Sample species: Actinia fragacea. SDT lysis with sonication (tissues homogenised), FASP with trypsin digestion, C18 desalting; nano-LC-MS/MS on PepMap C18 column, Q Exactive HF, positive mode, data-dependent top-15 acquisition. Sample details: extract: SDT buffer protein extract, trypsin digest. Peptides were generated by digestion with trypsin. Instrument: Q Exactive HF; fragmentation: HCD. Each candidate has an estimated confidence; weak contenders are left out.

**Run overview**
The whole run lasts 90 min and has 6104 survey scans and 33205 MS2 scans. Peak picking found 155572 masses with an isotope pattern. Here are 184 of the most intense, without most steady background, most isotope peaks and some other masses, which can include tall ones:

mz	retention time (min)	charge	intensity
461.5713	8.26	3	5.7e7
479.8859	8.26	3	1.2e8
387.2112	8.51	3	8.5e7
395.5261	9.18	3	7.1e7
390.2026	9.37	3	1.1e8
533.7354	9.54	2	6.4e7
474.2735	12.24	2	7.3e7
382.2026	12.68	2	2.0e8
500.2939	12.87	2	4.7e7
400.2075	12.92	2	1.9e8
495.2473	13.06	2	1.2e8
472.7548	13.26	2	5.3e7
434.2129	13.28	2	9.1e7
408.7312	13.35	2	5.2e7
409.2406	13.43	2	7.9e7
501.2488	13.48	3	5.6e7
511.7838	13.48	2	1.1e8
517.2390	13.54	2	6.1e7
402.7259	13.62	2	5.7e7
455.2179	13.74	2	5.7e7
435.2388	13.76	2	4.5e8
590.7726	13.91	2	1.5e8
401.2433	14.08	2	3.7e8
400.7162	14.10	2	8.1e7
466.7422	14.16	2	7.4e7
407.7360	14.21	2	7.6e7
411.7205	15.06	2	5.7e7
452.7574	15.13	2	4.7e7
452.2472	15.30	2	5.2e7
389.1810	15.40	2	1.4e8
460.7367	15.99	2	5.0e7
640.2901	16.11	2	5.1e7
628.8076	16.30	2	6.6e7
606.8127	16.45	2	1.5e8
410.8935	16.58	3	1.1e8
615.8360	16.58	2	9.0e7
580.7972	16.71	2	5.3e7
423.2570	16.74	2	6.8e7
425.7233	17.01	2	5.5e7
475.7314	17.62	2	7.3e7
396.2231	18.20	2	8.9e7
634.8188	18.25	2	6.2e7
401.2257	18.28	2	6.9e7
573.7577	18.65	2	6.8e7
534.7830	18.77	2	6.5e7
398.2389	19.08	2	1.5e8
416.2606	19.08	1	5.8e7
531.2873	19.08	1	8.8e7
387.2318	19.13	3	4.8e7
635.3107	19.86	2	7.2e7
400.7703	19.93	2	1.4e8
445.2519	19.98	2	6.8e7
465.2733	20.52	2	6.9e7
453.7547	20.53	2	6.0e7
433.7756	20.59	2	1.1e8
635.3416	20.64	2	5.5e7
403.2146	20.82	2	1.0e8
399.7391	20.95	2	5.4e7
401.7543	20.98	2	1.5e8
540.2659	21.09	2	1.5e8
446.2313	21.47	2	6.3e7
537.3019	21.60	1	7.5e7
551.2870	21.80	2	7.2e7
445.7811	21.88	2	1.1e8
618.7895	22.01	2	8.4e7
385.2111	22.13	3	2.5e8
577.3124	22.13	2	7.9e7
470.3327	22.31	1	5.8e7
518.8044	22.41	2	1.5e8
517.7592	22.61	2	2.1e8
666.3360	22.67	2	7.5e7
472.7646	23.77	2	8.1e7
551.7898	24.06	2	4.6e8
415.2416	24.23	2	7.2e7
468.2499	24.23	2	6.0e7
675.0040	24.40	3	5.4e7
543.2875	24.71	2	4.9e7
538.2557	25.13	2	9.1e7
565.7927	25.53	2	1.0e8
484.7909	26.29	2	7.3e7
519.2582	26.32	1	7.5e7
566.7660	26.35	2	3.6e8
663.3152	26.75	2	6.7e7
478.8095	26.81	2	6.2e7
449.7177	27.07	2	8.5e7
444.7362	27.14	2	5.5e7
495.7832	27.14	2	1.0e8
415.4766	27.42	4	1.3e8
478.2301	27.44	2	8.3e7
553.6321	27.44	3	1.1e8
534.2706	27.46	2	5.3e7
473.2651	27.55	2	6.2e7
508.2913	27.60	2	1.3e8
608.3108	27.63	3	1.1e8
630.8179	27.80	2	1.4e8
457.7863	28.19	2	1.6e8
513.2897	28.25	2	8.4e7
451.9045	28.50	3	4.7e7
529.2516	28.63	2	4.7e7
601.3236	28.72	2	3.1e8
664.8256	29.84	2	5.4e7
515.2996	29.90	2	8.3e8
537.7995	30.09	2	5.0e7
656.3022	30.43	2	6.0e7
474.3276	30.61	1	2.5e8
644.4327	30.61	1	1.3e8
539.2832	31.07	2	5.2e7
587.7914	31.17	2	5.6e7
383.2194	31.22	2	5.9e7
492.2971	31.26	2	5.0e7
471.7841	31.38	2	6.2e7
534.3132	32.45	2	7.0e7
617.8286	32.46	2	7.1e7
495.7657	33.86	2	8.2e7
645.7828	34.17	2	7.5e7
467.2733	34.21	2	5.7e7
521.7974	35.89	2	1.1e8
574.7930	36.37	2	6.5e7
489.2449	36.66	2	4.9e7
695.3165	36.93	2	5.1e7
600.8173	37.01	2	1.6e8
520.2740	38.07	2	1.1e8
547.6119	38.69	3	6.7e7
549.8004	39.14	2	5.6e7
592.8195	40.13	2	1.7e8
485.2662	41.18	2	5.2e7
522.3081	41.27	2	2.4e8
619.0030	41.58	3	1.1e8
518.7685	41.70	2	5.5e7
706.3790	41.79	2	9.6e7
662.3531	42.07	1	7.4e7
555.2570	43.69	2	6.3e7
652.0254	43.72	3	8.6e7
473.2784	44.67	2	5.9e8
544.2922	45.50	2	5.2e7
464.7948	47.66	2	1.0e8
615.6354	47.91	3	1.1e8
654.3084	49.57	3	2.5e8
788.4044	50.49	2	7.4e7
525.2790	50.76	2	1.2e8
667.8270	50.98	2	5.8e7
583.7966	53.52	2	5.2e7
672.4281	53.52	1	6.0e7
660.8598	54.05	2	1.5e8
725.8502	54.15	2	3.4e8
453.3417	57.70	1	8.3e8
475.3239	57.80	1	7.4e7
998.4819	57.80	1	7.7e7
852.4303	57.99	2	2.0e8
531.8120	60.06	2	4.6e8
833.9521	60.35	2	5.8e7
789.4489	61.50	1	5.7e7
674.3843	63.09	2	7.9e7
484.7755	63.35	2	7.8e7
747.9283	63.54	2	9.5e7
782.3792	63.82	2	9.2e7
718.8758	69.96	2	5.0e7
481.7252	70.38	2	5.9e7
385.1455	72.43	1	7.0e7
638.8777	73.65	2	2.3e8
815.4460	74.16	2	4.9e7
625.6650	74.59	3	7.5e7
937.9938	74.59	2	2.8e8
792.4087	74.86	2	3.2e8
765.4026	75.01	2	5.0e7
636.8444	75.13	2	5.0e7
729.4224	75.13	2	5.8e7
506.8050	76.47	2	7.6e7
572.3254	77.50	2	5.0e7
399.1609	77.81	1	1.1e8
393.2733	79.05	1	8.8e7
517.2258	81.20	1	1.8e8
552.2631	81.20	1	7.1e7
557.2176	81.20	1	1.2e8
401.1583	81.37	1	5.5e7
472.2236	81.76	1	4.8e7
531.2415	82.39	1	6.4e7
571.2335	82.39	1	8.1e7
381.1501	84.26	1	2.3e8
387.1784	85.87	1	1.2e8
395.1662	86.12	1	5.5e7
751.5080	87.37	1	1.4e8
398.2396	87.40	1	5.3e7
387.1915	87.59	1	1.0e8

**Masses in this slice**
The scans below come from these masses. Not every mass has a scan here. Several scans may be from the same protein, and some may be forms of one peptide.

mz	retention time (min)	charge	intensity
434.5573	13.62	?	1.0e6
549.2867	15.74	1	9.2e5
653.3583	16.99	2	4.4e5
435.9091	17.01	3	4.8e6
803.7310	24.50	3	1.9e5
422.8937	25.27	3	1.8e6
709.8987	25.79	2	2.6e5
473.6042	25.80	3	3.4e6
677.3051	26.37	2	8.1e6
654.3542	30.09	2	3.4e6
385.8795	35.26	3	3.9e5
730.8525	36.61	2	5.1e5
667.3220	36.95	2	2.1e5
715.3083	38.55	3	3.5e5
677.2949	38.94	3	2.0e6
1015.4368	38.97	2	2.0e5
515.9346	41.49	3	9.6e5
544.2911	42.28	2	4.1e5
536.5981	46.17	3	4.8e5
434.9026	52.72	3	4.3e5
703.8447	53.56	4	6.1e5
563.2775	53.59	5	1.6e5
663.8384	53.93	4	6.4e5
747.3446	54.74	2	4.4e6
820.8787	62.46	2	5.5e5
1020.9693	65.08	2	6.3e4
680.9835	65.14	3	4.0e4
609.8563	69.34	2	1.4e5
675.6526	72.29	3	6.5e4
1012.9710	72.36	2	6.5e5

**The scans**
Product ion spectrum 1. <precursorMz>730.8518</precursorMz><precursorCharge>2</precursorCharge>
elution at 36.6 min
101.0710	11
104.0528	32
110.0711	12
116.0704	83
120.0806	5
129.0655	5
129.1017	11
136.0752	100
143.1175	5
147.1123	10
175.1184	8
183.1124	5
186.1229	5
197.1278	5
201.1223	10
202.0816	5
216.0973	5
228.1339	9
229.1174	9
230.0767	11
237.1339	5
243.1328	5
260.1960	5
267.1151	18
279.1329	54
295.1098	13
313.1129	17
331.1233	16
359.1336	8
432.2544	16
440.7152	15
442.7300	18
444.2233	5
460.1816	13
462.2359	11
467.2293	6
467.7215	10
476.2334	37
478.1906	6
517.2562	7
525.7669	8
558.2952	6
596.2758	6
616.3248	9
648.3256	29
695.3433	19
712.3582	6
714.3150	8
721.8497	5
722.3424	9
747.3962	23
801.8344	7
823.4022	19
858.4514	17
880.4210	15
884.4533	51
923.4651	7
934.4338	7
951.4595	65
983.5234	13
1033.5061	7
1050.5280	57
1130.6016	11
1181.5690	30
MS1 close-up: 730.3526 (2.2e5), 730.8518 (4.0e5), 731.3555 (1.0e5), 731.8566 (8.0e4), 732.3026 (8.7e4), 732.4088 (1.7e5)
Labelled peaks: 175.1184 y1 | 432.2544 y4 | 648.3256 y6 | 747.3962 y7 | 884.4533 y8 | 442.7300 y8 2+ | 983.5234 y9 | 616.3248 y11 2+ | 230.0767 b2 | 331.1233 b3 | 478.1906 b4 | 714.3150 b6 | 313.1129 b3-H2O | 460.1816 b4-H2O | 202.0816 a2 | 721.8497 precursor-H2O 2+ | 722.3424 precursor-NH3 2+ | 110.0711 imm. H | 120.0806 imm. F
Suggested sequence: NDTFVHVTDLSGR
Probability: 0.90
Other candidates: -

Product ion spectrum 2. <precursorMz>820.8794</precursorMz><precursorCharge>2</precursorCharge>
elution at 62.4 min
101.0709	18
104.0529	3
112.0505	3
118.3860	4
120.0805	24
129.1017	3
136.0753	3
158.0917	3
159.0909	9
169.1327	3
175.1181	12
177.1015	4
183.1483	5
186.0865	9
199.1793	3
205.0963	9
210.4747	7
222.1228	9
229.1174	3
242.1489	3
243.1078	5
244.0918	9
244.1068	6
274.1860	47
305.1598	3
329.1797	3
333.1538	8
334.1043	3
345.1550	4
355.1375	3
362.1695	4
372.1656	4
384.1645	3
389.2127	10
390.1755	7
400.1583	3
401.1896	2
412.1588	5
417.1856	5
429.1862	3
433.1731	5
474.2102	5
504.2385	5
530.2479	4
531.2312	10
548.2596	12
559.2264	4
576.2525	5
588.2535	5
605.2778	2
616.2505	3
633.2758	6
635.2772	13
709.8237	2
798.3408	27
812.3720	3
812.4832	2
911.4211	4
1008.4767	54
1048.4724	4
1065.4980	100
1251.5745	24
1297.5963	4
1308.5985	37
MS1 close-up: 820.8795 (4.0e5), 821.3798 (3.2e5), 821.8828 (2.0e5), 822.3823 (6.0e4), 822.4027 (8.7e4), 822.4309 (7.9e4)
Labelled peaks: 175.1181 y1 | 274.1860 y2 | 389.2127 y3 | 504.2385 y4 | 635.2772 y5 | 798.3408 y6 | 911.4211 y7 | 1008.4767 y8 | 1065.4980 y9 | 1251.5745 y10 | 1308.5985 y11 | 205.0963 b2 | 333.1538 b3 | 390.1755 b4 | 576.2525 b5 | 633.2758 b6 | 158.0917 y1-NH3 | 1048.4724 y9-NH3 | 709.8237 y12-H2O 2+ | 372.1656 b4-H2O | 559.2264 b5-NH3 | 616.2505 b6-NH3 | 177.1015 a2 | 305.1598 a3 | 548.2596 a5 | 605.2778 a6 | 186.0865 int(GQ) | 243.1078 int(GQG) | 244.1068 int(GW) | 429.1862 int(GQGW) | 101.0709 imm. Q | 104.0529 imm. M | 120.0805 imm. F | 136.0753 imm. Y | 159.0909 imm. W
Suggested sequence: FGQGWGPIYMDDVR
Probability: 0.99
Other candidates: -

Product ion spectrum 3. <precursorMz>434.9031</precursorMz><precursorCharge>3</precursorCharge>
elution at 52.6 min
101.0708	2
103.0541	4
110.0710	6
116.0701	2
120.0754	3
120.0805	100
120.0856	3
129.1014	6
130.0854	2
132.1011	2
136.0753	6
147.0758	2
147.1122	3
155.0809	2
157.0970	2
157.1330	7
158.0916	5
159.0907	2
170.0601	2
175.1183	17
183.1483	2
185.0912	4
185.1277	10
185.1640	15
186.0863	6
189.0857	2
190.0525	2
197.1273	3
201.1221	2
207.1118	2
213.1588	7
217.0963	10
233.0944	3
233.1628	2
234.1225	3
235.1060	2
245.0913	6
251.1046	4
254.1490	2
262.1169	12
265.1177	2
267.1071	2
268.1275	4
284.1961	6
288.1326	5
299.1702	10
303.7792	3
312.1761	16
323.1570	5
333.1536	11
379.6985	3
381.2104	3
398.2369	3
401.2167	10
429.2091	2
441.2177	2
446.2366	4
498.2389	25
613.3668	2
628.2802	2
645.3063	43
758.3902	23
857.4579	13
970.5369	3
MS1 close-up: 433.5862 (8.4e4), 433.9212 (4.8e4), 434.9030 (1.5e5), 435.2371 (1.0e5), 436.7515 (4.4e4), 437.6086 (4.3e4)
Labelled peaks: 175.1183 y1 | 312.1761 y2 | 441.2177 y3 | 498.2389 y4 | 645.3063 y5 | 323.1570 y5 2+ | 758.3902 y6 | 379.6985 y6 2+ | 857.4579 y7 | 970.5369 y8 | 262.1169 b2 | 333.1536 b3 | 446.2366 b4 | 158.0916 y1-NH3 | 628.2802 y5-NH3 | 245.0913 b2-NH3 | 429.2091 b4-NH3 | 234.1225 a2 | 157.1330 int(AL-CO) | 185.1277 int(AL) | 185.1640 int(LV-CO) | 186.0863 int(NA) | 213.1588 int(LV) | 267.1071 int(EH) | 284.1961 int(ALV) | 299.1702 int(NAL) | 398.2369 int(NALV) | 110.0710 imm. H | 120.0805 imm. F
Suggested sequence: FNALVIFGEHR
Probability: 0.99
Other candidates: -

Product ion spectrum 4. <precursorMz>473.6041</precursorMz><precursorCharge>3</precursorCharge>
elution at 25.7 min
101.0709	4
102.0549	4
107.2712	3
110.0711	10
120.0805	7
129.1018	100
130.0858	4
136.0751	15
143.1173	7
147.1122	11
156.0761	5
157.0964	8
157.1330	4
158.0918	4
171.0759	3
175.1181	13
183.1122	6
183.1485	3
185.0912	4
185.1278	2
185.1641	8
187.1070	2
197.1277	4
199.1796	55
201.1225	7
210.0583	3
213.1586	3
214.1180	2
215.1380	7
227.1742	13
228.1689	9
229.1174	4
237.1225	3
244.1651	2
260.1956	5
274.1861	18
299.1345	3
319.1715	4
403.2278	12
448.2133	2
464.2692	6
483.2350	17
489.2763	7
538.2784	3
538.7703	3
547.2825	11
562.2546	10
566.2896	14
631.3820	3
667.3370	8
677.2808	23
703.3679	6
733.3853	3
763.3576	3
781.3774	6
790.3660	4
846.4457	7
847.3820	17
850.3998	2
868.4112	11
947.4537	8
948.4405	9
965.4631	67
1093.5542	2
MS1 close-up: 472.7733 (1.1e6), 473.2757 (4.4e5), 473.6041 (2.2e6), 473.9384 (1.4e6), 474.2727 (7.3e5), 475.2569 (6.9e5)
Labelled peaks: 175.1181 y1 | 274.1861 y2 | 403.2278 y3 | 566.2896 y4 | 667.3370 y5 | 781.3774 y6 | 868.4112 y7 | 965.4631 y8 | 483.2350 y8 2+ | 1093.5542 y9 | 547.2825 y9 2+ | 227.1742 b2 | 158.0918 y1-NH3 | 850.3998 y7-H2O | 947.4537 y8-H2O | 948.4405 y8-NH3 | 538.2784 y9-H2O 2+ | 538.7703 y9-NH3 2+ | 199.1796 a2 | 157.0964 int(PS-CO) | 185.0912 int(PS) | 185.1641 int(IV-CO) | 201.1225 int(EV-CO) | 213.1586 int(IV) | 228.1689 int(VK) | 229.1174 int(EV) | 299.1345 int(PSN) | 102.0549 imm. E | 136.0751 imm. Y
Suggested sequence: LIVKPSNTYEVR
Probability: 0.99
Other candidates: -

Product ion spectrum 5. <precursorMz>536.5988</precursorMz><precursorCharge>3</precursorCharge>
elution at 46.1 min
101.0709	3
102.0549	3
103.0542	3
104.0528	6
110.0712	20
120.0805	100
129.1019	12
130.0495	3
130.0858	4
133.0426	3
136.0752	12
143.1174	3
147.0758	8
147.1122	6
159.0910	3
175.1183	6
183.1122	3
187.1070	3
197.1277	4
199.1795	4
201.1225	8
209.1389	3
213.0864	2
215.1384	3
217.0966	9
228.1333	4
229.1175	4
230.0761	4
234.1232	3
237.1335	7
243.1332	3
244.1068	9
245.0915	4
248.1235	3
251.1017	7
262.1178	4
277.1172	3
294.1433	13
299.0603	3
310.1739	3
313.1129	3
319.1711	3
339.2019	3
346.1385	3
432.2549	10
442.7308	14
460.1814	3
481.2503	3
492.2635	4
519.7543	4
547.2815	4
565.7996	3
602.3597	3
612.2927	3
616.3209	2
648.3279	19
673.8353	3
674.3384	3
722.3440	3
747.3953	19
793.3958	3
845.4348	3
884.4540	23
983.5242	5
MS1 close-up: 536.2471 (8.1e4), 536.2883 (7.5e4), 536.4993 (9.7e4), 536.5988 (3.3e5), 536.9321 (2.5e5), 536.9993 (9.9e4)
Compared with scan 1, this peptide measures about 147.09 Da heavier. Recurring here: that scan's y1, y4, y6, y7, y8, y8 2+, y9 and y11 2+.
Labelled peaks: 175.1183 y1 | 319.1711 y3 | 432.2549 y4 | 547.2815 y5 | 648.3279 y6 | 747.3953 y7 | 884.4540 y8 | 442.7308 y8 2+ | 983.5242 y9 | 492.2635 y9 2+ | 565.7996 y10 2+ | 616.3209 y11 2+ | 673.8353 y12 2+ | 262.1178 b2 | 722.3440 y13-NH3 2+ | 244.1068 b2-H2O | 245.0915 b2-NH3 | 460.1814 b4-H2O | 234.1232 a2 | 183.1122 int(VT-H2O) | 201.1225 int(VT) | 209.1389 int(VH-CO) | 229.1175 int(DL) | 230.0761 int(ND) | 237.1335 int(VH) | 110.0712 imm. H | 120.0805 imm. F | 674.3384 y12 2+ isotope
Suggested sequence: FNDTFVHVTDLSGR
Probability: 0.99
Other candidates: -

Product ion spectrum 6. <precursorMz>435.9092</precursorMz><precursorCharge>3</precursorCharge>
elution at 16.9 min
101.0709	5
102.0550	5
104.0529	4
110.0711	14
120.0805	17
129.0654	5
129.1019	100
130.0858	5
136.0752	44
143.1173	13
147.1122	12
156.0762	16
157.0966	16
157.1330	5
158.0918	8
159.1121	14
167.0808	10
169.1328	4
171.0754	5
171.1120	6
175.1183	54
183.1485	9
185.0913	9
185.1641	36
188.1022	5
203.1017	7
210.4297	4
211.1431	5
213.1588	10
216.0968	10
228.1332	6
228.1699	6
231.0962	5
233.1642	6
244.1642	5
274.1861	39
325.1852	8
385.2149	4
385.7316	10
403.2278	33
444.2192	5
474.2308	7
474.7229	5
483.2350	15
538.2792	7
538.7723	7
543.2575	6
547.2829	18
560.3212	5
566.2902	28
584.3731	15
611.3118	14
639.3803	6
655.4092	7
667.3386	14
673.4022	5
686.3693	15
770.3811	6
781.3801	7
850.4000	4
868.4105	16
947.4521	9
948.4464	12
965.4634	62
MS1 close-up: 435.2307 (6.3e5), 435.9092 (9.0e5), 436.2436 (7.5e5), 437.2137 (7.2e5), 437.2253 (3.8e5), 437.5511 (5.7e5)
Compared with scan 4, the neutral mass is about 113.08 Da lighter. Shared peaks include that scan's y3, y4, y5, y6, y7, y8, y8 2+ and y9 2+.
Labelled peaks: 175.1183 y1 | 274.1861 y2 | 403.2278 y3 | 566.2902 y4 | 667.3386 y5 | 781.3801 y6 | 868.4105 y7 | 965.4634 y8 | 483.2350 y8 2+ | 547.2829 y9 2+ | 213.1588 b2 | 639.3803 b6 | 158.0918 y1-NH3 | 385.2149 y3-H2O | 850.4000 y7-H2O | 947.4521 y8-H2O | 948.4464 y8-NH3 | 474.2308 y8-H2O 2+ | 474.7229 y8-NH3 2+ | 538.2792 y9-H2O 2+ | 538.7723 y9-NH3 2+ | 211.1431 b4-NH3 2+ | 185.1641 a2 | 157.0966 int(PS-CO) | 167.0808 int(PS-H2O) | 185.0913 int(PS) | 188.1022 int(NT-CO) | 216.0968 int(NT) | 228.1699 int(VK) | 102.0550 imm. E | 136.0752 imm. Y
Suggested sequence: IVKPSNTYEVR
Probability: 0.99
Other candidates: -

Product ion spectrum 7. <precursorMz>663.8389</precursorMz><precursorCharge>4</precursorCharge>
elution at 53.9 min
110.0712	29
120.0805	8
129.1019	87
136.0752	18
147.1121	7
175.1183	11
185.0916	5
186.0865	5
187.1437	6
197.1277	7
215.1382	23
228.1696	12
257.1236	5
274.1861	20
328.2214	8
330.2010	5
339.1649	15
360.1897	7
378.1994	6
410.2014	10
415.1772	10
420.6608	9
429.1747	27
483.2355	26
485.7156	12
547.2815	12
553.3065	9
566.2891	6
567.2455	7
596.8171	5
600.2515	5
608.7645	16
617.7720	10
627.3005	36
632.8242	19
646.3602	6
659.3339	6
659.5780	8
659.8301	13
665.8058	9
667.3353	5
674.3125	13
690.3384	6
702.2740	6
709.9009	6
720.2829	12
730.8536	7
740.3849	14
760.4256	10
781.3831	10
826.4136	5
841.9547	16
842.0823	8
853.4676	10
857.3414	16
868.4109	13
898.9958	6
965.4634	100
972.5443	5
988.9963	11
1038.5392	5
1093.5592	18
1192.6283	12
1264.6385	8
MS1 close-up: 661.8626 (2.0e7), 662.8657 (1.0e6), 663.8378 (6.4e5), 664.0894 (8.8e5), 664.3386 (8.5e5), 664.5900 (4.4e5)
Compared with scan 4, the neutral mass is about 1233.54 Da heavier. Shared peaks include scan 4's y4, y5, y6, y7, y8, y8 2+, y9 and y9 2+.
Labelled peaks: 175.1183 y1 | 274.1861 y2 | 566.2891 y4 | 667.3353 y5 | 781.3831 y6 | 868.4109 y7 | 965.4634 y8 | 483.2355 y8 2+ | 1093.5592 y9 | 547.2815 y9 2+ | 1192.6283 y10 | 596.8171 y10 2+ | 709.9009 y12 2+ | 760.4256 y13 2+ | 841.9547 y14 2+ | 842.0823 y21 3+ | 720.2829 b6 | 857.3414 b7 | 429.1747 b7 2+ | 485.7156 b8 2+ | 567.2455 b9 2+ | 617.7720 b10 2+ | 674.3125 b11 2+ | 730.8536 b12 2+ | 702.2740 b6-H2O | 420.6608 b7-NH3 2+ | 608.7645 b10-H2O 2+ | 665.8058 b11-NH3 2+ | 659.3339 precursor-H2O 4+ | 659.5780 precursor-NH3 4+ | 185.0916 int(PS) | 187.1437 int(TL-CO) | 197.1277 int(TL-H2O) | 215.1382 int(TL) | 228.1696 int(VK) | 328.2214 int(TLI) | 360.1897 int(LYT-H2O) | 378.1994 int(LYT) | 110.0712 imm. H | 136.0752 imm. Y | 659.8301 precursor-NH3 4+ isotope
Suggested sequence: KDDEMTHLYTLIVKPSNTYEVR
Probability: 0.99
Other candidates: -

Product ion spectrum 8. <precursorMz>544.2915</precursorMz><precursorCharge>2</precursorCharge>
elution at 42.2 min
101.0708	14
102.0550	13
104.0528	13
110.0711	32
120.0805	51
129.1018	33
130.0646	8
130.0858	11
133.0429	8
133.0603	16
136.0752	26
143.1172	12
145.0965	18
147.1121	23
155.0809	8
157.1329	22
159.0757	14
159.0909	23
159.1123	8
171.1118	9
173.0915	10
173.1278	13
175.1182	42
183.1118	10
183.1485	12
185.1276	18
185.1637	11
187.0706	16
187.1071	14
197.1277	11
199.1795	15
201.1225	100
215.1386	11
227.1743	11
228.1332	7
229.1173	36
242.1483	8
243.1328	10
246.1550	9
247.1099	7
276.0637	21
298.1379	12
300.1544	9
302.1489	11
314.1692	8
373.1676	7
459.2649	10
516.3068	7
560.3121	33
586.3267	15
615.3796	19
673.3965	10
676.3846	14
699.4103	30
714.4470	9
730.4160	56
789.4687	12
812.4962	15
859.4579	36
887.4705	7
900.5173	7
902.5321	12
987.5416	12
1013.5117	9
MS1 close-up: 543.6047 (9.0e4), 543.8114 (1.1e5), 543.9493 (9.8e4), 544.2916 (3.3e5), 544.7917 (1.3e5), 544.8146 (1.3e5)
Labelled peaks: 175.1182 y1 | 246.1550 y2 | 459.2649 y4 | 560.3121 y5 | 673.3965 y6 | 730.4160 y7 | 859.4579 y8 | 229.1173 b2 | 201.1225 a2 | 300.1544 int(LEG) | 102.0550 imm. E
Suggested sequence: DLEGLTNVAR
Probability: 0.98
Other candidates: -

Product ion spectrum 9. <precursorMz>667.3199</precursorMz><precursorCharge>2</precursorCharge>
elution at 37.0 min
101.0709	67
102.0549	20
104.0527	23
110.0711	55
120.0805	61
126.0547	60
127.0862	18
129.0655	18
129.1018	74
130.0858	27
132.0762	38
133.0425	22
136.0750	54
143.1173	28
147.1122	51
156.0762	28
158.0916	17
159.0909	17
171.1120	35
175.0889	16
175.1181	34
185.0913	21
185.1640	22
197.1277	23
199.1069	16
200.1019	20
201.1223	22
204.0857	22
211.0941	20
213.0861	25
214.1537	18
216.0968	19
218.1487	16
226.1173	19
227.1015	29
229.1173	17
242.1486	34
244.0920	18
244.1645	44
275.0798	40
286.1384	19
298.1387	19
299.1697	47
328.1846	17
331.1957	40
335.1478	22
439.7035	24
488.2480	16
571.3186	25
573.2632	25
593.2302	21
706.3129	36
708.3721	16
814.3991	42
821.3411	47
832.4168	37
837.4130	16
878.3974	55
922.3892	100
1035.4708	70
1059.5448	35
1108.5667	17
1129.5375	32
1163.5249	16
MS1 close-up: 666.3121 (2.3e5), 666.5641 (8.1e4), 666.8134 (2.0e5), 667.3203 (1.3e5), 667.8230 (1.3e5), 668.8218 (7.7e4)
Labelled peaks: 175.1181 y1 | 335.1478 y2 | 593.2302 y4 | 706.3129 y5 | 821.3411 y6 | 922.3892 y7 | 1035.4708 y8 | 1163.5249 y9 | 171.1120 b2 | 299.1697 b3 | 158.0916 y1-NH3 | 573.2632 y9-H2O 2+ | 143.1173 a2 | 101.0709 imm. Q | 102.0549 imm. E | 133.0425 imm. C(cam)
Suggested sequence: VAQLTDLEEC(cam)R
Probability: 0.99
Other candidates: -

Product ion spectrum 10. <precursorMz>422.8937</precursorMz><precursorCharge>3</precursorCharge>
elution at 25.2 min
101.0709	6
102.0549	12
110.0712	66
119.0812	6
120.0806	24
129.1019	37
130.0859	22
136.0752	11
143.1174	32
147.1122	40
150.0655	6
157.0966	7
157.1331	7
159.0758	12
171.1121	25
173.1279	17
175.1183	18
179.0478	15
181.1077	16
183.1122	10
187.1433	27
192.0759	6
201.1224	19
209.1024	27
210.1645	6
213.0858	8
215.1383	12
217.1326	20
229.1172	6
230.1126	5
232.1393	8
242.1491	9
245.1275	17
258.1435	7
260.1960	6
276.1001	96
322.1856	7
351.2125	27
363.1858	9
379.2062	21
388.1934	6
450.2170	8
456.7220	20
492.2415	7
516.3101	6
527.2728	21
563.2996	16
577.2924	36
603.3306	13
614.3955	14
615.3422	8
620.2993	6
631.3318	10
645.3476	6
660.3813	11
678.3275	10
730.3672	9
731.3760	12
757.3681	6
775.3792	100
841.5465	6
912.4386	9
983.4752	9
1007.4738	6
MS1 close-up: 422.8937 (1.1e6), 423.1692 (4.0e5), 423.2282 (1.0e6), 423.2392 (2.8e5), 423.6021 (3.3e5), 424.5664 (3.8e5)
Labelled peaks: 147.1122 y1 | 363.1858 y3 | 450.2170 y4 | 563.2996 y5 | 678.3275 y6 | 775.3792 y7 | 388.1934 y7 2+ | 912.4386 y8 | 456.7220 y8 2+ | 983.4752 y9 | 492.2415 y9 2+ | 577.2924 y11 2+ | 171.1121 b2 | 129.1019 y1-H2O | 130.0859 y1-NH3 | 258.1435 y2-H2O | 757.3681 y7-H2O | 143.1174 a2 | 242.1491 int(GIA) | 322.1856 int(IAH) | 379.2062 int(GIAH) | 102.0549 imm. E | 110.0712 imm. H
Suggested sequence: IGIAHPDLSSEK
Probability: 0.99
Other candidates: -

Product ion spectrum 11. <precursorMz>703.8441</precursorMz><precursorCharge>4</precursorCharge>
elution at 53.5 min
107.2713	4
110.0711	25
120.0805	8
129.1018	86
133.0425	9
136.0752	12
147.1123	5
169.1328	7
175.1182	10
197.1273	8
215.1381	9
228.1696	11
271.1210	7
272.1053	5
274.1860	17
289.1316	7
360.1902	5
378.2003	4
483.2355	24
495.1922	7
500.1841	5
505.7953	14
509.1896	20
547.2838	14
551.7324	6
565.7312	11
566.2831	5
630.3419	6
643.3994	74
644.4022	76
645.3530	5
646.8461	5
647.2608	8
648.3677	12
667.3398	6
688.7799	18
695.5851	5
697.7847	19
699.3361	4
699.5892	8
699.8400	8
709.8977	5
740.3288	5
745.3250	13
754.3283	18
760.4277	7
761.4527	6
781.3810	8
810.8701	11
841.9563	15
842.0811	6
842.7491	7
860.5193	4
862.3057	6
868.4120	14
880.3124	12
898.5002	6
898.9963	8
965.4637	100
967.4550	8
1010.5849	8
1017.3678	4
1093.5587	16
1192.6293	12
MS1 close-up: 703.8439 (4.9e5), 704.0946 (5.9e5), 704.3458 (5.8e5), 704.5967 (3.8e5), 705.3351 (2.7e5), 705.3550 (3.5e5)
Against scan 7, the neutral mass is about 160.02 Da heavier. The peaks in common include that scan's y8 2+, y9, y9 2+, y10, y12 2+, y13 2+, y14 2+ and y21 3+. Shifted by that mass, divided by the ion's charge: scan 7's b6 to 880.3124 (b7 here), b7 to 1017.3678 (b8 here), b7 2+ to 509.1896 (b8 2+ here), b8 2+ to 565.7312 (b9 2+ here), b9 2+ to 647.2608 (b10 2+ here).
Labelled peaks: 175.1182 y1 | 274.1860 y2 | 667.3398 y5 | 781.3810 y6 | 868.4120 y7 | 965.4637 y8 | 483.2355 y8 2+ | 1093.5587 y9 | 547.2838 y9 2+ | 1192.6293 y10 | 709.8977 y12 2+ | 760.4277 y13 2+ | 841.9563 y14 2+ | 898.5002 y15 2+ | 842.0811 y21 3+ | 289.1316 b2 | 880.3124 b7 | 1017.3678 b8 | 509.1896 b8 2+ | 565.7312 b9 2+ | 647.2608 b10 2+ | 697.7847 b11 2+ | 754.3283 b12 2+ | 810.8701 b13 2+ | 271.1210 b2-H2O | 272.1053 b2-NH3 | 862.3057 b7-H2O | 500.1841 b8-H2O 2+ | 688.7799 b11-H2O 2+ | 745.3250 b12-H2O 2+ | 133.0425 a1 | 699.3361 precursor-H2O 4+ | 699.5892 precursor-NH3 4+ | 197.1273 int(TL-H2O) | 215.1381 int(TL) | 228.1696 int(VK) | 360.1902 int(LYT-H2O) | 378.2003 int(LYT) | 110.0711 imm. H | 136.0752 imm. Y | 699.8400 precursor-NH3 4+ isotope | 898.9963 y15 2+ isotope
Suggested sequence: C(cam)KDDEMTHLYTLIVKPSNTYEVR
Probability: 0.98
Other candidates: -

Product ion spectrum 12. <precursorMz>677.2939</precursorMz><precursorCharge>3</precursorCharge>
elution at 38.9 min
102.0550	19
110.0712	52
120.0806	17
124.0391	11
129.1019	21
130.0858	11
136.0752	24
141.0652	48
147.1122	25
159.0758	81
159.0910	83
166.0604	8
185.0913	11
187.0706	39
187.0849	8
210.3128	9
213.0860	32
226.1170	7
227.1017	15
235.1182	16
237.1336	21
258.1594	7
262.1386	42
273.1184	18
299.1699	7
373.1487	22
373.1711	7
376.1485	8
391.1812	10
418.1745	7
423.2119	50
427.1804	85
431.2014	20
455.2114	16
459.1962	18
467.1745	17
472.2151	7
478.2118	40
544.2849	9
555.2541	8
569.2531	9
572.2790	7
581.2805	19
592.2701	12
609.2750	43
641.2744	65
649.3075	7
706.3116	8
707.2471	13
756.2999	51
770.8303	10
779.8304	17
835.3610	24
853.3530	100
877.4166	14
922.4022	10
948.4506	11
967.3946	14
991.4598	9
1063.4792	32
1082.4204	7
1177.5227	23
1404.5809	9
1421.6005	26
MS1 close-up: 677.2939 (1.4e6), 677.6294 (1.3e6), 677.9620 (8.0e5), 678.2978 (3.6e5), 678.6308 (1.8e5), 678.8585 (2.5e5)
Labelled peaks: 147.1122 y1 | 262.1386 y2 | 391.1812 y3 | 478.2118 y4 | 641.2744 y5 | 756.2999 y6 | 853.3530 y7 | 427.1804 y7 2+ | 967.3946 y8 | 1082.4204 y9 | 1421.6005 y12 | 779.8304 y13 2+ | 922.4022 y15 2+ | 187.0706 b2 | 373.1487 b3 | 472.2151 b4 | 609.2750 b5 | 835.3610 b7 | 948.4506 b8 | 1063.4792 b9 | 1177.5227 b10 | 129.1019 y1-H2O | 130.0858 y1-NH3 | 373.1711 y3-H2O | 418.1745 y7-H2O 2+ | 1404.5809 y12-NH3 | 770.8303 y13-H2O 2+ | 159.0758 a2 | 581.2805 a5 | 185.0913 int(PD-CO) | 213.0860 int(PD) | 227.1017 int(PE) | 235.1182 int(HP) | 237.1336 int(VH) | 376.1485 int(PDY) | 423.2119 int(WVH) | 455.2114 int(PEID) | 569.2531 int(PEIDN) | 707.2471 int(PDYSED) | 102.0550 imm. E | 110.0712 imm. H | 136.0752 imm. Y | 159.0910 imm. W
Suggested sequence: GEWVHPEIDNPDYSEDK
Probability: 0.99
Other candidates: -

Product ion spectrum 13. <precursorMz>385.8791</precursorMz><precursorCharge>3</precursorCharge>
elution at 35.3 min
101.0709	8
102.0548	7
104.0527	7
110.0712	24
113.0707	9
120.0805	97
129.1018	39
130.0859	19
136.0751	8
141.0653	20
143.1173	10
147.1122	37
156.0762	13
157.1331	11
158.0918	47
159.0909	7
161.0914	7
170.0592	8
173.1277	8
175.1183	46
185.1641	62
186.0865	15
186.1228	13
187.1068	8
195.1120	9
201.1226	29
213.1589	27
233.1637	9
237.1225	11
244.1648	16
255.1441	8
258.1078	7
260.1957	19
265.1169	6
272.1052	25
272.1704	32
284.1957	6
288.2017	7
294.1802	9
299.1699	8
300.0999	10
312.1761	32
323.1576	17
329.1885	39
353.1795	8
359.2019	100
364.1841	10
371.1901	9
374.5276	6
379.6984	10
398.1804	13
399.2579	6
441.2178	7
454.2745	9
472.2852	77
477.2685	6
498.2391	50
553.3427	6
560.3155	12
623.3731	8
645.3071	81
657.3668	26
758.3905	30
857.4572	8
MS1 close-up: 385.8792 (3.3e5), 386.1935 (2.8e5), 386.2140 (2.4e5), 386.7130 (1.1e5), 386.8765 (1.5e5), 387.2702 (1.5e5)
Against scan 3, this peptide measures about 147.07 Da lighter. Shared peaks include scan 3's y2, y3, y4, y5, y5 2+, y6, y6 2+ and y7. Moved by the same mass: that scan's b3 to 186.0865 (b2 here), b4 to 299.1699 (b3 here).
Labelled peaks: 175.1183 y1 | 312.1761 y2 | 441.2178 y3 | 498.2391 y4 | 645.3071 y5 | 323.1576 y5 2+ | 758.3905 y6 | 379.6984 y6 2+ | 857.4572 y7 | 186.0865 b2 | 299.1699 b3 | 371.1901 y6-NH3 2+ | 158.0918 a2 | 284.1957 int(ALV) | 102.0548 imm. E | 110.0712 imm. H | 120.0805 imm. F
Suggested sequence: NALVIFGEHR
Probability: 0.99
Other candidates: -

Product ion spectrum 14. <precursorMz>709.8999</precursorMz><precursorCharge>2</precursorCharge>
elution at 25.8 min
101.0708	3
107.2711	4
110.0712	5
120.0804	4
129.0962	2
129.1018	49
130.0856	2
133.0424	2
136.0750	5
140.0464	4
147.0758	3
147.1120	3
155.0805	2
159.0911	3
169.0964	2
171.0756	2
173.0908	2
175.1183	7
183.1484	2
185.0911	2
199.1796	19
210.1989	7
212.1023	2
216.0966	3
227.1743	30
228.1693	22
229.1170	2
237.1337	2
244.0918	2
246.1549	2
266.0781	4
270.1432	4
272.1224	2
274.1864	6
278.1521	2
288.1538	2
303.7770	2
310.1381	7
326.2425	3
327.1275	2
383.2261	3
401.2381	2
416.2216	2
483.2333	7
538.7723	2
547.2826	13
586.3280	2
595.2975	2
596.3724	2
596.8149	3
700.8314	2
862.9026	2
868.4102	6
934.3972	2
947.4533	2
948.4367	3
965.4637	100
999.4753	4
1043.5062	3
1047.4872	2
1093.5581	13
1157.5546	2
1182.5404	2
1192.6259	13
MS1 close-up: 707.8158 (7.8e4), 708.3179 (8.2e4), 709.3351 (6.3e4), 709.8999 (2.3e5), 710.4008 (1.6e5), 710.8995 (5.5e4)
Same neutral mass as scan 4, in a different charge state and at about the same time. The peaks in common include scan 4's b2, y1, y2, y7, y8, y8 2+, y9 and y9 2+.
Labelled peaks: 175.1183 y1 | 274.1864 y2 | 868.4102 y7 | 965.4637 y8 | 483.2333 y8 2+ | 1093.5581 y9 | 547.2826 y9 2+ | 1192.6259 y10 | 596.8149 y10 2+ | 227.1743 b2 | 326.2425 b3 | 947.4533 y8-H2O | 948.4367 y8-NH3 | 538.7723 y9-NH3 2+ | 199.1796 a2 | 185.0911 int(PS) | 216.0966 int(NT) | 228.1693 int(VK) | 229.1170 int(EV) | 136.0750 imm. Y
Suggested sequence: LIVKPSNTYEVR
Probability: 0.99
Other candidates: -

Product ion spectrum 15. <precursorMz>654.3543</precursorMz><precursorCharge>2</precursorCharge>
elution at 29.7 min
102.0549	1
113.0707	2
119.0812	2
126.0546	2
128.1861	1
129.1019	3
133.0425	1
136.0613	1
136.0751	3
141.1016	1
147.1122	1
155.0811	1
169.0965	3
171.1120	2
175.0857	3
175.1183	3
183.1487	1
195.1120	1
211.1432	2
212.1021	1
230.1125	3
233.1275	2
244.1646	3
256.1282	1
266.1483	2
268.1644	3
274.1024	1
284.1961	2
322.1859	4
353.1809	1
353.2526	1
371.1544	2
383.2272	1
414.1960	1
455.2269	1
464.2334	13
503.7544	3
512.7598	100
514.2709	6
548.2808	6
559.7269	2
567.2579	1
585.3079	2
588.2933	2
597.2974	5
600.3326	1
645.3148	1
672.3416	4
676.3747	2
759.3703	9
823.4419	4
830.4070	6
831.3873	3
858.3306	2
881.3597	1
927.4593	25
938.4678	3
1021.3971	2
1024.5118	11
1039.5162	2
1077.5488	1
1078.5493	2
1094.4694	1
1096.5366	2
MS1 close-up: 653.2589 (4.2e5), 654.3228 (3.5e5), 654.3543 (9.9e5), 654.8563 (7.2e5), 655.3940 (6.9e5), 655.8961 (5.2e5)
Labelled peaks: 175.1183 y1 | 514.2709 y5 | 585.3079 y6 | 672.3416 y7 | 759.3703 y8 | 830.4070 y9 | 927.4593 y10 | 464.2334 y10 2+ | 1024.5118 y11 | 512.7598 y11 2+ | 171.1120 b2 | 284.1961 b3 | 455.2269 y10-H2O 2+ | 503.7544 y11-H2O 2+ | 141.1016 int(PA-CO) | 155.0811 int(PG) | 169.0965 int(PA) | 183.1487 int(LP-CO) | 195.1120 int(PP) | 211.1432 int(LP) | 256.1282 int(PAS) | 266.1483 int(PPA) | 268.1644 int(GLP) | 353.1809 int(PPAS) | 414.1960 int(PASSA)
Suggested sequence: LGLPPASSAPGNAR
Probability: 0.99
Other candidates: -

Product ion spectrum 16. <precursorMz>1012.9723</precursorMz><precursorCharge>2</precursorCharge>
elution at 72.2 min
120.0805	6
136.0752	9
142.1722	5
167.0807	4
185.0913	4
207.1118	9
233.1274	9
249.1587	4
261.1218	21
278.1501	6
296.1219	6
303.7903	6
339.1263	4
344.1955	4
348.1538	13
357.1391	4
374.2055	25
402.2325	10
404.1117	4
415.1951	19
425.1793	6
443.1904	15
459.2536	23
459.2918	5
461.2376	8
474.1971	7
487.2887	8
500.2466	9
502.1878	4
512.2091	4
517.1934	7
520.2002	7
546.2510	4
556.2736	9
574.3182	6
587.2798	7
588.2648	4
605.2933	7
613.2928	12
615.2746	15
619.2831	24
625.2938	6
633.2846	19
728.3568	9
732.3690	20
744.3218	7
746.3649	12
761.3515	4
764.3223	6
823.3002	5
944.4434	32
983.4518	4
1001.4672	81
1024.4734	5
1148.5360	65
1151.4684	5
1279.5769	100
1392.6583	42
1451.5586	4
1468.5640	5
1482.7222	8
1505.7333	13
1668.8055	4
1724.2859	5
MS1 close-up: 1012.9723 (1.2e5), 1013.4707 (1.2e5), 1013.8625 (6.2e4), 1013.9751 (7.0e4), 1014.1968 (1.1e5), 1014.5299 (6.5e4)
Labelled peaks: 402.2325 y4 | 459.2536 y5 | 619.2831 y6 | 732.3690 y7 | 944.4434 y9 | 1001.4672 y10 | 1148.5360 y11 | 1279.5769 y12 | 1392.6583 y13 | 1505.7333 y14 | 1668.8055 y15 | 357.1391 b4 | 520.2002 b5 | 633.2846 b6 | 746.3649 b7 | 1024.4734 b9 | 983.4518 y10-H2O | 339.1263 b4-H2O | 502.1878 b5-H2O | 615.2746 b6-H2O | 728.3568 b7-H2O | 605.2933 a6 | 167.0807 int(SP-H2O) | 185.0913 int(SP) | 233.1274 int(PY-CO) | 261.1218 int(PY) | 348.1538 int(SPY) | 374.2055 int(PYL) | 461.2376 int(SPYL) | 487.2887 int(PYLI) | 120.0805 imm. F | 136.0752 imm. Y
Suggested sequence: GDSPYLIMFGPDIC(cam)GPGTK
Probability: 0.99
Other candidates: -

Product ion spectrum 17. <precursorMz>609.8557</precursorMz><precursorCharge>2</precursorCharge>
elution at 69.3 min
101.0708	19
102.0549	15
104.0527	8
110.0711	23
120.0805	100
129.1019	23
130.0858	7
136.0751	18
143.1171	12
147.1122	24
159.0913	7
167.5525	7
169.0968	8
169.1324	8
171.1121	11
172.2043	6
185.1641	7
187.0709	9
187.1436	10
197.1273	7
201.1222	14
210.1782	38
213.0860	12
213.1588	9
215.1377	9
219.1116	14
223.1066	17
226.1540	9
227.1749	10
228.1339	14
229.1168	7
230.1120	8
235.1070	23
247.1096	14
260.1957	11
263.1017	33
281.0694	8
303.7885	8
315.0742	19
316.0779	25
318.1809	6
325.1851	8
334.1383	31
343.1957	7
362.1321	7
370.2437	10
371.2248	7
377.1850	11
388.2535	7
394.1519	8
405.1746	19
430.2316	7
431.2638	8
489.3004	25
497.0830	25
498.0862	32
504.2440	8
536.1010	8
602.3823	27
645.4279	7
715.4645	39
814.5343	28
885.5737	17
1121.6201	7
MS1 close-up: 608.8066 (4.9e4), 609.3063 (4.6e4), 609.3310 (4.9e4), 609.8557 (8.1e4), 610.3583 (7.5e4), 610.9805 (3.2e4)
Labelled peaks: 147.1122 y1 | 260.1957 y2 | 388.2535 y3 | 489.3004 y4 | 602.3823 y5 | 715.4645 y6 | 814.5343 y7 | 885.5737 y8 | 187.0709 b2 | 334.1383 b3 | 405.1746 b4 | 504.2440 b5 | 129.1019 y1-H2O | 130.0858 y1-NH3 | 370.2437 y3-H2O | 371.2248 y3-NH3 | 318.1809 int(FAV) | 325.1851 int(LTQ-H2O) | 343.1957 int(LTQ) | 431.2638 int(FAVL) | 101.0708 imm. Q | 120.0805 imm. F
Suggested sequence: ADFAVLLTQLK
Probability: 0.99
Other candidates: -

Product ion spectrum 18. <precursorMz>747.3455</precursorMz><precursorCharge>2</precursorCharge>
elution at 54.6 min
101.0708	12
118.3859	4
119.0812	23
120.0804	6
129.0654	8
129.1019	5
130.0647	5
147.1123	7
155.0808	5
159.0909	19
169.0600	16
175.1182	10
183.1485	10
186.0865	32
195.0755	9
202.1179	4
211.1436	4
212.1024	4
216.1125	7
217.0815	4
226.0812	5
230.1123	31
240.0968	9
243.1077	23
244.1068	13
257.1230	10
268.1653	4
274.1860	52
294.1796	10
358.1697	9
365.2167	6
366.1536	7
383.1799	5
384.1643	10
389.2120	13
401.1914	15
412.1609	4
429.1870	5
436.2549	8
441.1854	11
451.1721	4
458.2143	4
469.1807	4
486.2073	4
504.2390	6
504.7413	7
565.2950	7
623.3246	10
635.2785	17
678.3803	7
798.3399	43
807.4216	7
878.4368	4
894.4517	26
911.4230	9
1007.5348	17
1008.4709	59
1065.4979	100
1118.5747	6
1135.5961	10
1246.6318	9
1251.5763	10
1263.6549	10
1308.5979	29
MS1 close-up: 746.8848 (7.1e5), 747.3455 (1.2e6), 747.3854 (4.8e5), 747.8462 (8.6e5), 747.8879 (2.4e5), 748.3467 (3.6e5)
Relative to scan 2, this peptide measures about 147.07 Da lighter. Shared peaks include scan 2's y4, y5, y6, y7, y8, y9, y10 and y11. Moved by the same mass: scan 2's b3 to 186.0865 (b2 here), b4 to 243.1077 (b3 here), b5 to 429.1870 (b4 here), b6 to 486.2073 (b5 here).
Labelled peaks: 175.1182 y1 | 274.1860 y2 | 389.2120 y3 | 504.2390 y4 | 635.2785 y5 | 798.3399 y6 | 911.4230 y7 | 1008.4709 y8 | 504.7413 y8 2+ | 1065.4979 y9 | 1251.5763 y10 | 1308.5979 y11 | 186.0865 b2 | 243.1077 b3 | 429.1870 b4 | 486.2073 b5 | 169.0600 b2-NH3 | 226.0812 b3-NH3 | 412.1609 b4-NH3 | 469.1807 b5-NH3 | 401.1914 a4 | 458.2143 a5 | 155.0808 int(GP) | 183.1485 int(PI-CO) | 211.1436 int(PI) | 216.1125 int(GW-CO) | 244.1068 int(GW) | 268.1653 int(GPI) | 101.0708 imm. Q | 159.0909 imm. W
Suggested sequence: GQGWGPIYMDDVR
Probability: 0.99
Other candidates: -

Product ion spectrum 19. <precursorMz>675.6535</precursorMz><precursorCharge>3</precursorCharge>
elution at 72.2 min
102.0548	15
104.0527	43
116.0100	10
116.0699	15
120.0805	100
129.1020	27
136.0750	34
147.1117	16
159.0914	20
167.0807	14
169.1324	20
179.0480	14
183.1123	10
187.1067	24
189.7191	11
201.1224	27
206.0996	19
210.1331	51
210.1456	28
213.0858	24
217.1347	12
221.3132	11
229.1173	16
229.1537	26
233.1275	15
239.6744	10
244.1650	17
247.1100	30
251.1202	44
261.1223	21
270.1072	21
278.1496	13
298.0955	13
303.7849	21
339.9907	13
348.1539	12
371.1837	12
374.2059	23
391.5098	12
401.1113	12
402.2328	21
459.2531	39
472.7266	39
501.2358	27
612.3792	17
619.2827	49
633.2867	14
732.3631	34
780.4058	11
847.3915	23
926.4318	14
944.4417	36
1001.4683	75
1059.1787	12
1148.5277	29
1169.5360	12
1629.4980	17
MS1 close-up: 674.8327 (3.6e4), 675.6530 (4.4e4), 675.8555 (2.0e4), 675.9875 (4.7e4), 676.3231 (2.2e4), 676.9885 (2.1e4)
Same neutral mass as scan 16, in a different charge state and at about the same time. The peaks in common include that scan's b6, y4, y5, y6, y7, y9, y10 and y11.
Labelled peaks: 147.1117 y1 | 402.2328 y4 | 459.2531 y5 | 619.2827 y6 | 732.3631 y7 | 847.3915 y8 | 944.4417 y9 | 472.7266 y9 2+ | 1001.4683 y10 | 501.2358 y10 2+ | 1148.5277 y11 | 633.2867 b6 | 129.1020 y1-H2O | 116.0699 y2-NH3 2+ | 926.4318 y9-H2O | 201.1224 int(DI-CO) | 213.0858 int(PD) | 229.1173 int(DI) | 233.1275 int(PY-CO) | 261.1223 int(PY) | 270.1072 int(GPD) | 348.1539 int(SPY) | 374.2059 int(PYL) | 104.0527 imm. M | 120.0805 imm. F | 136.0750 imm. Y
Suggested sequence: GDSPYLIMFGPDIC(cam)GPGTK
Probability: 0.99
Other candidates: -

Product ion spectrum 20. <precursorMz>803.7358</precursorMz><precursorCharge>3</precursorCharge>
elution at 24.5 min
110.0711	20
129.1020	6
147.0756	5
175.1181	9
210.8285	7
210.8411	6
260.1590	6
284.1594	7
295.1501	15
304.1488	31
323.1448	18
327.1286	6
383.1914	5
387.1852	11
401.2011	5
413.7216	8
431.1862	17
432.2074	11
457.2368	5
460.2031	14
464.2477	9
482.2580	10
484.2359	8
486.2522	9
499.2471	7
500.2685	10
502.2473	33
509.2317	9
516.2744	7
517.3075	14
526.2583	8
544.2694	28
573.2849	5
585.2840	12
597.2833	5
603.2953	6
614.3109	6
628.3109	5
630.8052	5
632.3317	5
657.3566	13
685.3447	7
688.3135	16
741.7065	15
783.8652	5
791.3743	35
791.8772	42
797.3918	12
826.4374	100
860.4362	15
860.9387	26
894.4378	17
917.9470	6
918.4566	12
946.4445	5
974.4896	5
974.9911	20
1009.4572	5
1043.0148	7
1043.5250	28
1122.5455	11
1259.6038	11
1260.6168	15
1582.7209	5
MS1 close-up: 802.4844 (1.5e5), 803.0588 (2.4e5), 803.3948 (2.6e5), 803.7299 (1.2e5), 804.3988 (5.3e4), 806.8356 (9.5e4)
Labelled peaks: 175.1181 y1 | 517.3075 y5 | 632.3317 y6 | 826.4374 y8 | 413.7216 y8 2+ | 860.4362 y16 2+ | 917.9470 y17 2+ | 974.4896 y18 2+ | 1043.0148 y19 2+ | 323.1448 b4 | 460.2031 b5 | 573.2849 b6 | 688.3135 b7 | 401.2011 b8 2+ | 628.3109 b12 2+ | 791.3743 b15 2+ | 295.1501 a4 | 432.2074 a5 | 797.3918 precursor-NH3 3+ | 327.1286 int(PND) | 387.1852 int(DVTA) | 484.2359 int(PDVTA) | 110.0711 imm. H | 791.8772 b15 2+ isotope | 860.9387 y16 2+ isotope | 918.4566 y17 2+ isotope | 974.9911 y18 2+ isotope | 1043.5250 y19 2+ isotope
Suggested sequence: GGAHHLDLRPSNPNDPPDVTAAR picked at isotope +2
Probability: 0.90
Other candidates: -

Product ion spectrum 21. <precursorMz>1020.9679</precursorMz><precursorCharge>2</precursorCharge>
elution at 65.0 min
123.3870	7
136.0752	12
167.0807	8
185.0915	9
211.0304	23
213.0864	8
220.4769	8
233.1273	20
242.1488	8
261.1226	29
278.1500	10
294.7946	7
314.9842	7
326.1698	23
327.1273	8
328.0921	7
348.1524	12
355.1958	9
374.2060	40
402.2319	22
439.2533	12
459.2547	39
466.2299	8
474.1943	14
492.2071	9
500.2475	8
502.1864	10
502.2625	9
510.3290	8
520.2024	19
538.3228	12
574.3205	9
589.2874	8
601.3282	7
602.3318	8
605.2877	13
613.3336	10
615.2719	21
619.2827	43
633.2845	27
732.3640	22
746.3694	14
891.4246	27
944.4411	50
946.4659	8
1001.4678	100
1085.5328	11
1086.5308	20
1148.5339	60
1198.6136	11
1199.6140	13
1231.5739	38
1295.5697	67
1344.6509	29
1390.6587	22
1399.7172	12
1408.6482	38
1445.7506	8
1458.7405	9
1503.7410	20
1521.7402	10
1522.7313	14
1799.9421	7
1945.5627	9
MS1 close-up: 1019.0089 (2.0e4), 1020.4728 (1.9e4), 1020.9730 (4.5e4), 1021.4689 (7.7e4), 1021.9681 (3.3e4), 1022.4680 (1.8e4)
Against scan 19, this peptide measures about 15.98 Da heavier. Shared peaks include that scan's b6, y4, y5, y6, y7, y9, y10 and y11.
Labelled peaks: 402.2319 y4 | 459.2547 y5 | 619.2827 y6 | 732.3640 y7 | 944.4411 y9 | 1001.4678 y10 | 1148.5339 y11 | 1295.5697 y12 | 1408.6482 y13 | 1521.7402 y14 | 891.4246 y16 2+ | 520.2024 b5 | 633.2845 b6 | 746.3694 b7 | 1231.5739 y12-CH4SO | 1344.6509 y13-CH4SO | 1390.6587 y13-H2O | 1503.7410 y14-H2O | 502.1864 b5-H2O | 615.2719 b6-H2O | 492.2071 a5 | 605.2877 a6 | 167.0807 int(SP-H2O) | 185.0915 int(SP) | 213.0864 int(PD) | 233.1273 int(PY-CO) | 261.1226 int(PY) | 326.1698 int(PDI) | 348.1524 int(SPY) | 374.2060 int(PYL) | 136.0752 imm. Y | 1522.7313 y14 isotope
Suggested sequence: GDSPYLIM(ox)FGPDIC(cam)GPGTK
Probability: 0.99
Other candidates: -

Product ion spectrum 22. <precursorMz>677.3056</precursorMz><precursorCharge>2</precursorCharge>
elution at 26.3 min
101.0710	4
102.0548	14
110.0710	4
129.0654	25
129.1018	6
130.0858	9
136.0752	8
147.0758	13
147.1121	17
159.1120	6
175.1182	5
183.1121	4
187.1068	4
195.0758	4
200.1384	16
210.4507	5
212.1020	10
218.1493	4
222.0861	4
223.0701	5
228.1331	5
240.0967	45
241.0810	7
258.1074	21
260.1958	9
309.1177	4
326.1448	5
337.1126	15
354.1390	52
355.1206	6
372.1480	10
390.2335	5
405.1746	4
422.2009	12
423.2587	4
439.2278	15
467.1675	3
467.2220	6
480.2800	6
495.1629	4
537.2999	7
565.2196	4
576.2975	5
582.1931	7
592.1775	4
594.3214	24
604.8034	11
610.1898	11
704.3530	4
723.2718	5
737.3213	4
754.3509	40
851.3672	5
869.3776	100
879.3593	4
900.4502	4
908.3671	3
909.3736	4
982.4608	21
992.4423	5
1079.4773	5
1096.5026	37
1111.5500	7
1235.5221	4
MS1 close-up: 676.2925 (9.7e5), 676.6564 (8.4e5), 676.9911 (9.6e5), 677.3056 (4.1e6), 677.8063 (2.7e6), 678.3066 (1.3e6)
Labelled peaks: 147.1121 y1 | 260.1958 y2 | 423.2587 y3 | 480.2800 y4 | 537.2999 y5 | 594.3214 y6 | 754.3509 y7 | 869.3776 y8 | 982.4608 y9 | 1096.5026 y10 | 258.1074 b2 | 372.1480 b3 | 129.1018 y1-H2O | 130.0858 y1-NH3 | 737.3213 y7-NH3 | 851.3672 y8-H2O | 1079.4773 y10-NH3 | 240.0967 b2-H2O | 241.0810 b2-NH3 | 354.1390 b3-H2O | 355.1206 b3-NH3 | 467.2220 b4-H2O | 102.0548 a1 | 200.1384 int(NI-CO) | 228.1331 int(NI) | 101.0710 imm. Q | 136.0752 imm. Y
Suggested sequence: EQNIDC(cam)GGGYIK
Probability: 0.99
Other candidates: -

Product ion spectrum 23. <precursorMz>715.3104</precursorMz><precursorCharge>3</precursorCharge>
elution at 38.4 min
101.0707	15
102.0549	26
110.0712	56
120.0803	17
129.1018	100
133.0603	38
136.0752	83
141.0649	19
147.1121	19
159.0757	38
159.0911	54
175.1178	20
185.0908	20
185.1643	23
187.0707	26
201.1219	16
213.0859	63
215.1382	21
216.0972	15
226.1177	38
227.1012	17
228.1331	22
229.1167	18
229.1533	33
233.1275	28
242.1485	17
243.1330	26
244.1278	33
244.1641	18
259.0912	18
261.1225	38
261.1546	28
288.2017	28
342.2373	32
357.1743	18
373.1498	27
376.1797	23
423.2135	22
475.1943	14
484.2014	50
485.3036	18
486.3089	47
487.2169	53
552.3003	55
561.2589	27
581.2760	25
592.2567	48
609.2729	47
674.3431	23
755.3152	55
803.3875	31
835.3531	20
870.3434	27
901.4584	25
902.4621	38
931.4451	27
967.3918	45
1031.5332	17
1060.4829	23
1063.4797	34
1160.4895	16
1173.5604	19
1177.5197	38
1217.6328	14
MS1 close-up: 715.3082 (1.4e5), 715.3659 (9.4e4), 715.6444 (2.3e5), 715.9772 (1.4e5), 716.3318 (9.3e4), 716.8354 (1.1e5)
Compared with scan 12, the neutral mass is about 114.05 Da heavier. The peaks in common include scan 12's b2, b3, b5, b9 and b10. Shifted by that mass: that scan's y1 to 261.1546 (y2 here), y2 to 376.1797 (y3 here), y4 to 592.2567 (y5 here), y5 to 755.3152 (y6 here), y6 to 870.3434 (y7 here).
Labelled peaks: 133.0603 y1 | 261.1546 y2 | 376.1797 y3 | 592.2567 y5 | 755.3152 y6 | 870.3434 y7 | 967.3918 y8 | 484.2014 y8 2+ | 187.0707 b2 | 373.1498 b3 | 609.2729 b5 | 1063.4797 b9 | 1177.5197 b10 | 244.1278 y2-NH3 | 487.2169 y4-H2O | 475.1943 y8-H2O 2+ | 1160.4895 b10-NH3 | 159.0757 a2 | 581.2760 a5 | 185.0908 int(PD-CO) | 201.1219 int(ID-CO) | 213.0859 int(PD) | 215.1382 int(EI-CO) | 227.1012 int(PE) | 229.1167 int(ID) | 243.1330 int(EI) | 423.2135 int(WVH) | 102.0549 imm. E | 110.0712 imm. H | 136.0752 imm. Y | 159.0911 imm. W
Suggested sequence: GEWVHPEIDNPDYSEDKN
Probability: 0.99
Other candidates: -

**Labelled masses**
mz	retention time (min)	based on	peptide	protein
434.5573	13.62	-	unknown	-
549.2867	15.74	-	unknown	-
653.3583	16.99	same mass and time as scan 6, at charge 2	IVKPSNTYEVR	Calreticulin (A0A6P8J0L6)
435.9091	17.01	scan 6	IVKPSNTYEVR	Calreticulin (A0A6P8J0L6)
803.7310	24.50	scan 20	GGAHHLDLRPSNPNDPPDVTAAR picked at isotope +2	Dipeptidyl peptidase 2-like (A0A6P8ILP8)
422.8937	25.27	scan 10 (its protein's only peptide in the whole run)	IGIAHPDLSSEK	Uncharacterized protein LOC116286772 (A0A6P8H0K1) (rests on one peptide)
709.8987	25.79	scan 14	LIVKPSNTYEVR	Calreticulin (A0A6P8J0L6)
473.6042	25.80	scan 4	LIVKPSNTYEVR	Calreticulin (A0A6P8J0L6)
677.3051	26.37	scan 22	EQNIDC(cam)GGGYIK	Calreticulin (A0A6P8J0L6)
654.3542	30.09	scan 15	LGLPPASSAPGNAR	Deleted in malignant brain tumors 1 protein-like (A0A6P8HHI3)
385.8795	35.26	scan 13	NALVIFGEHR	Dipeptidyl peptidase 2-like (A0A6P8ILP8)
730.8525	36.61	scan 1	NDTFVHVTDLSGR	40S ribosomal protein S14 (A0A6P8HDQ6)
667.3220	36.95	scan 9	VAQLTDLEEC(cam)R	Protein LZIC-like (A0A6P8HHN3)
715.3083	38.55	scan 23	GEWVHPEIDNPDYSEDKN	Calreticulin (A0A6P8J0L6)
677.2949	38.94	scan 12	GEWVHPEIDNPDYSEDK	Calreticulin (A0A6P8J0L6)
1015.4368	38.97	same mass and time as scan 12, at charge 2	GEWVHPEIDNPDYSEDK	Calreticulin (A0A6P8J0L6)
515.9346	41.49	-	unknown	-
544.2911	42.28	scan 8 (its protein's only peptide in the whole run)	DLEGLTNVAR	Huntingtin-interacting protein 1-related protein-like (A0A6P8IUS2) (rests on one peptide)
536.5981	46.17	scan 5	FNDTFVHVTDLSGR	40S ribosomal protein S14 (A0A6P8HDQ6)
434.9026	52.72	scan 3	FNALVIFGEHR	Dipeptidyl peptidase 2-like (A0A6P8ILP8)
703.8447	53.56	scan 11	C(cam)KDDEMTHLYTLIVKPSNTYEVR	Calreticulin (A0A6P8J0L6)
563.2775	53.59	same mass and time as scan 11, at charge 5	C(cam)KDDEMTHLYTLIVKPSNTYEVR	Calreticulin (A0A6P8J0L6)
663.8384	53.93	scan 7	KDDEMTHLYTLIVKPSNTYEVR	Calreticulin (A0A6P8J0L6)
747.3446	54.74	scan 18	GQGWGPIYMDDVR	Deleted in malignant brain tumors 1 protein-like (A0A6P8HHI3)
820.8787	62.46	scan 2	FGQGWGPIYMDDVR	Deleted in malignant brain tumors 1 protein-like (A0A6P8HHI3)
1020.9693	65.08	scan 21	GDSPYLIM(ox)FGPDIC(cam)GPGTK	Calreticulin (A0A6P8J0L6)
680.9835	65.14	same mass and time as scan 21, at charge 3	GDSPYLIM(ox)FGPDIC(cam)GPGTK	Calreticulin (A0A6P8J0L6)
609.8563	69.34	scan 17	ADFAVLLTQLK	Dipeptidyl peptidase 2-like (A0A6P8ILP8)
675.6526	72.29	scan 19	GDSPYLIMFGPDIC(cam)GPGTK	Calreticulin (A0A6P8J0L6)
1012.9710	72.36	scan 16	GDSPYLIMFGPDIC(cam)GPGTK	Calreticulin (A0A6P8J0L6)

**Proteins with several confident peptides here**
- Scans 1 and 5: 2 peptides of 40S ribosomal protein S14 (LOC116290846, A0A6P8HDQ6, Actinia tenebrosa). These scans cover residues 38-51 of its 152 residues.
- Scans 2, 15 and 18: 3 peptides of Deleted in malignant brain tumors 1 protein-like (LOC116292171, A0A6P8HHI3, Actinia tenebrosa). These scans cover residues 175-202 of its 243 residues.
- Scans 3, 13, 17 and 20: 4 peptides of Dipeptidyl peptidase 2-like (LOC116302681, A0A6P8ILP8, Actinia tenebrosa). These scans cover residues 89-99, 127-137 and 434-456 of its 468 residues.
- Scans 4, 6, 7, 11, 12, 14, 16, 19, 21, 22 and 23: 8 peptides of Calreticulin (LOC116307343, A0A6P8J0L6, Actinia tenebrosa). These scans cover residues 99-110, 123-141, 162-184 and 286-303 of its 439 residues.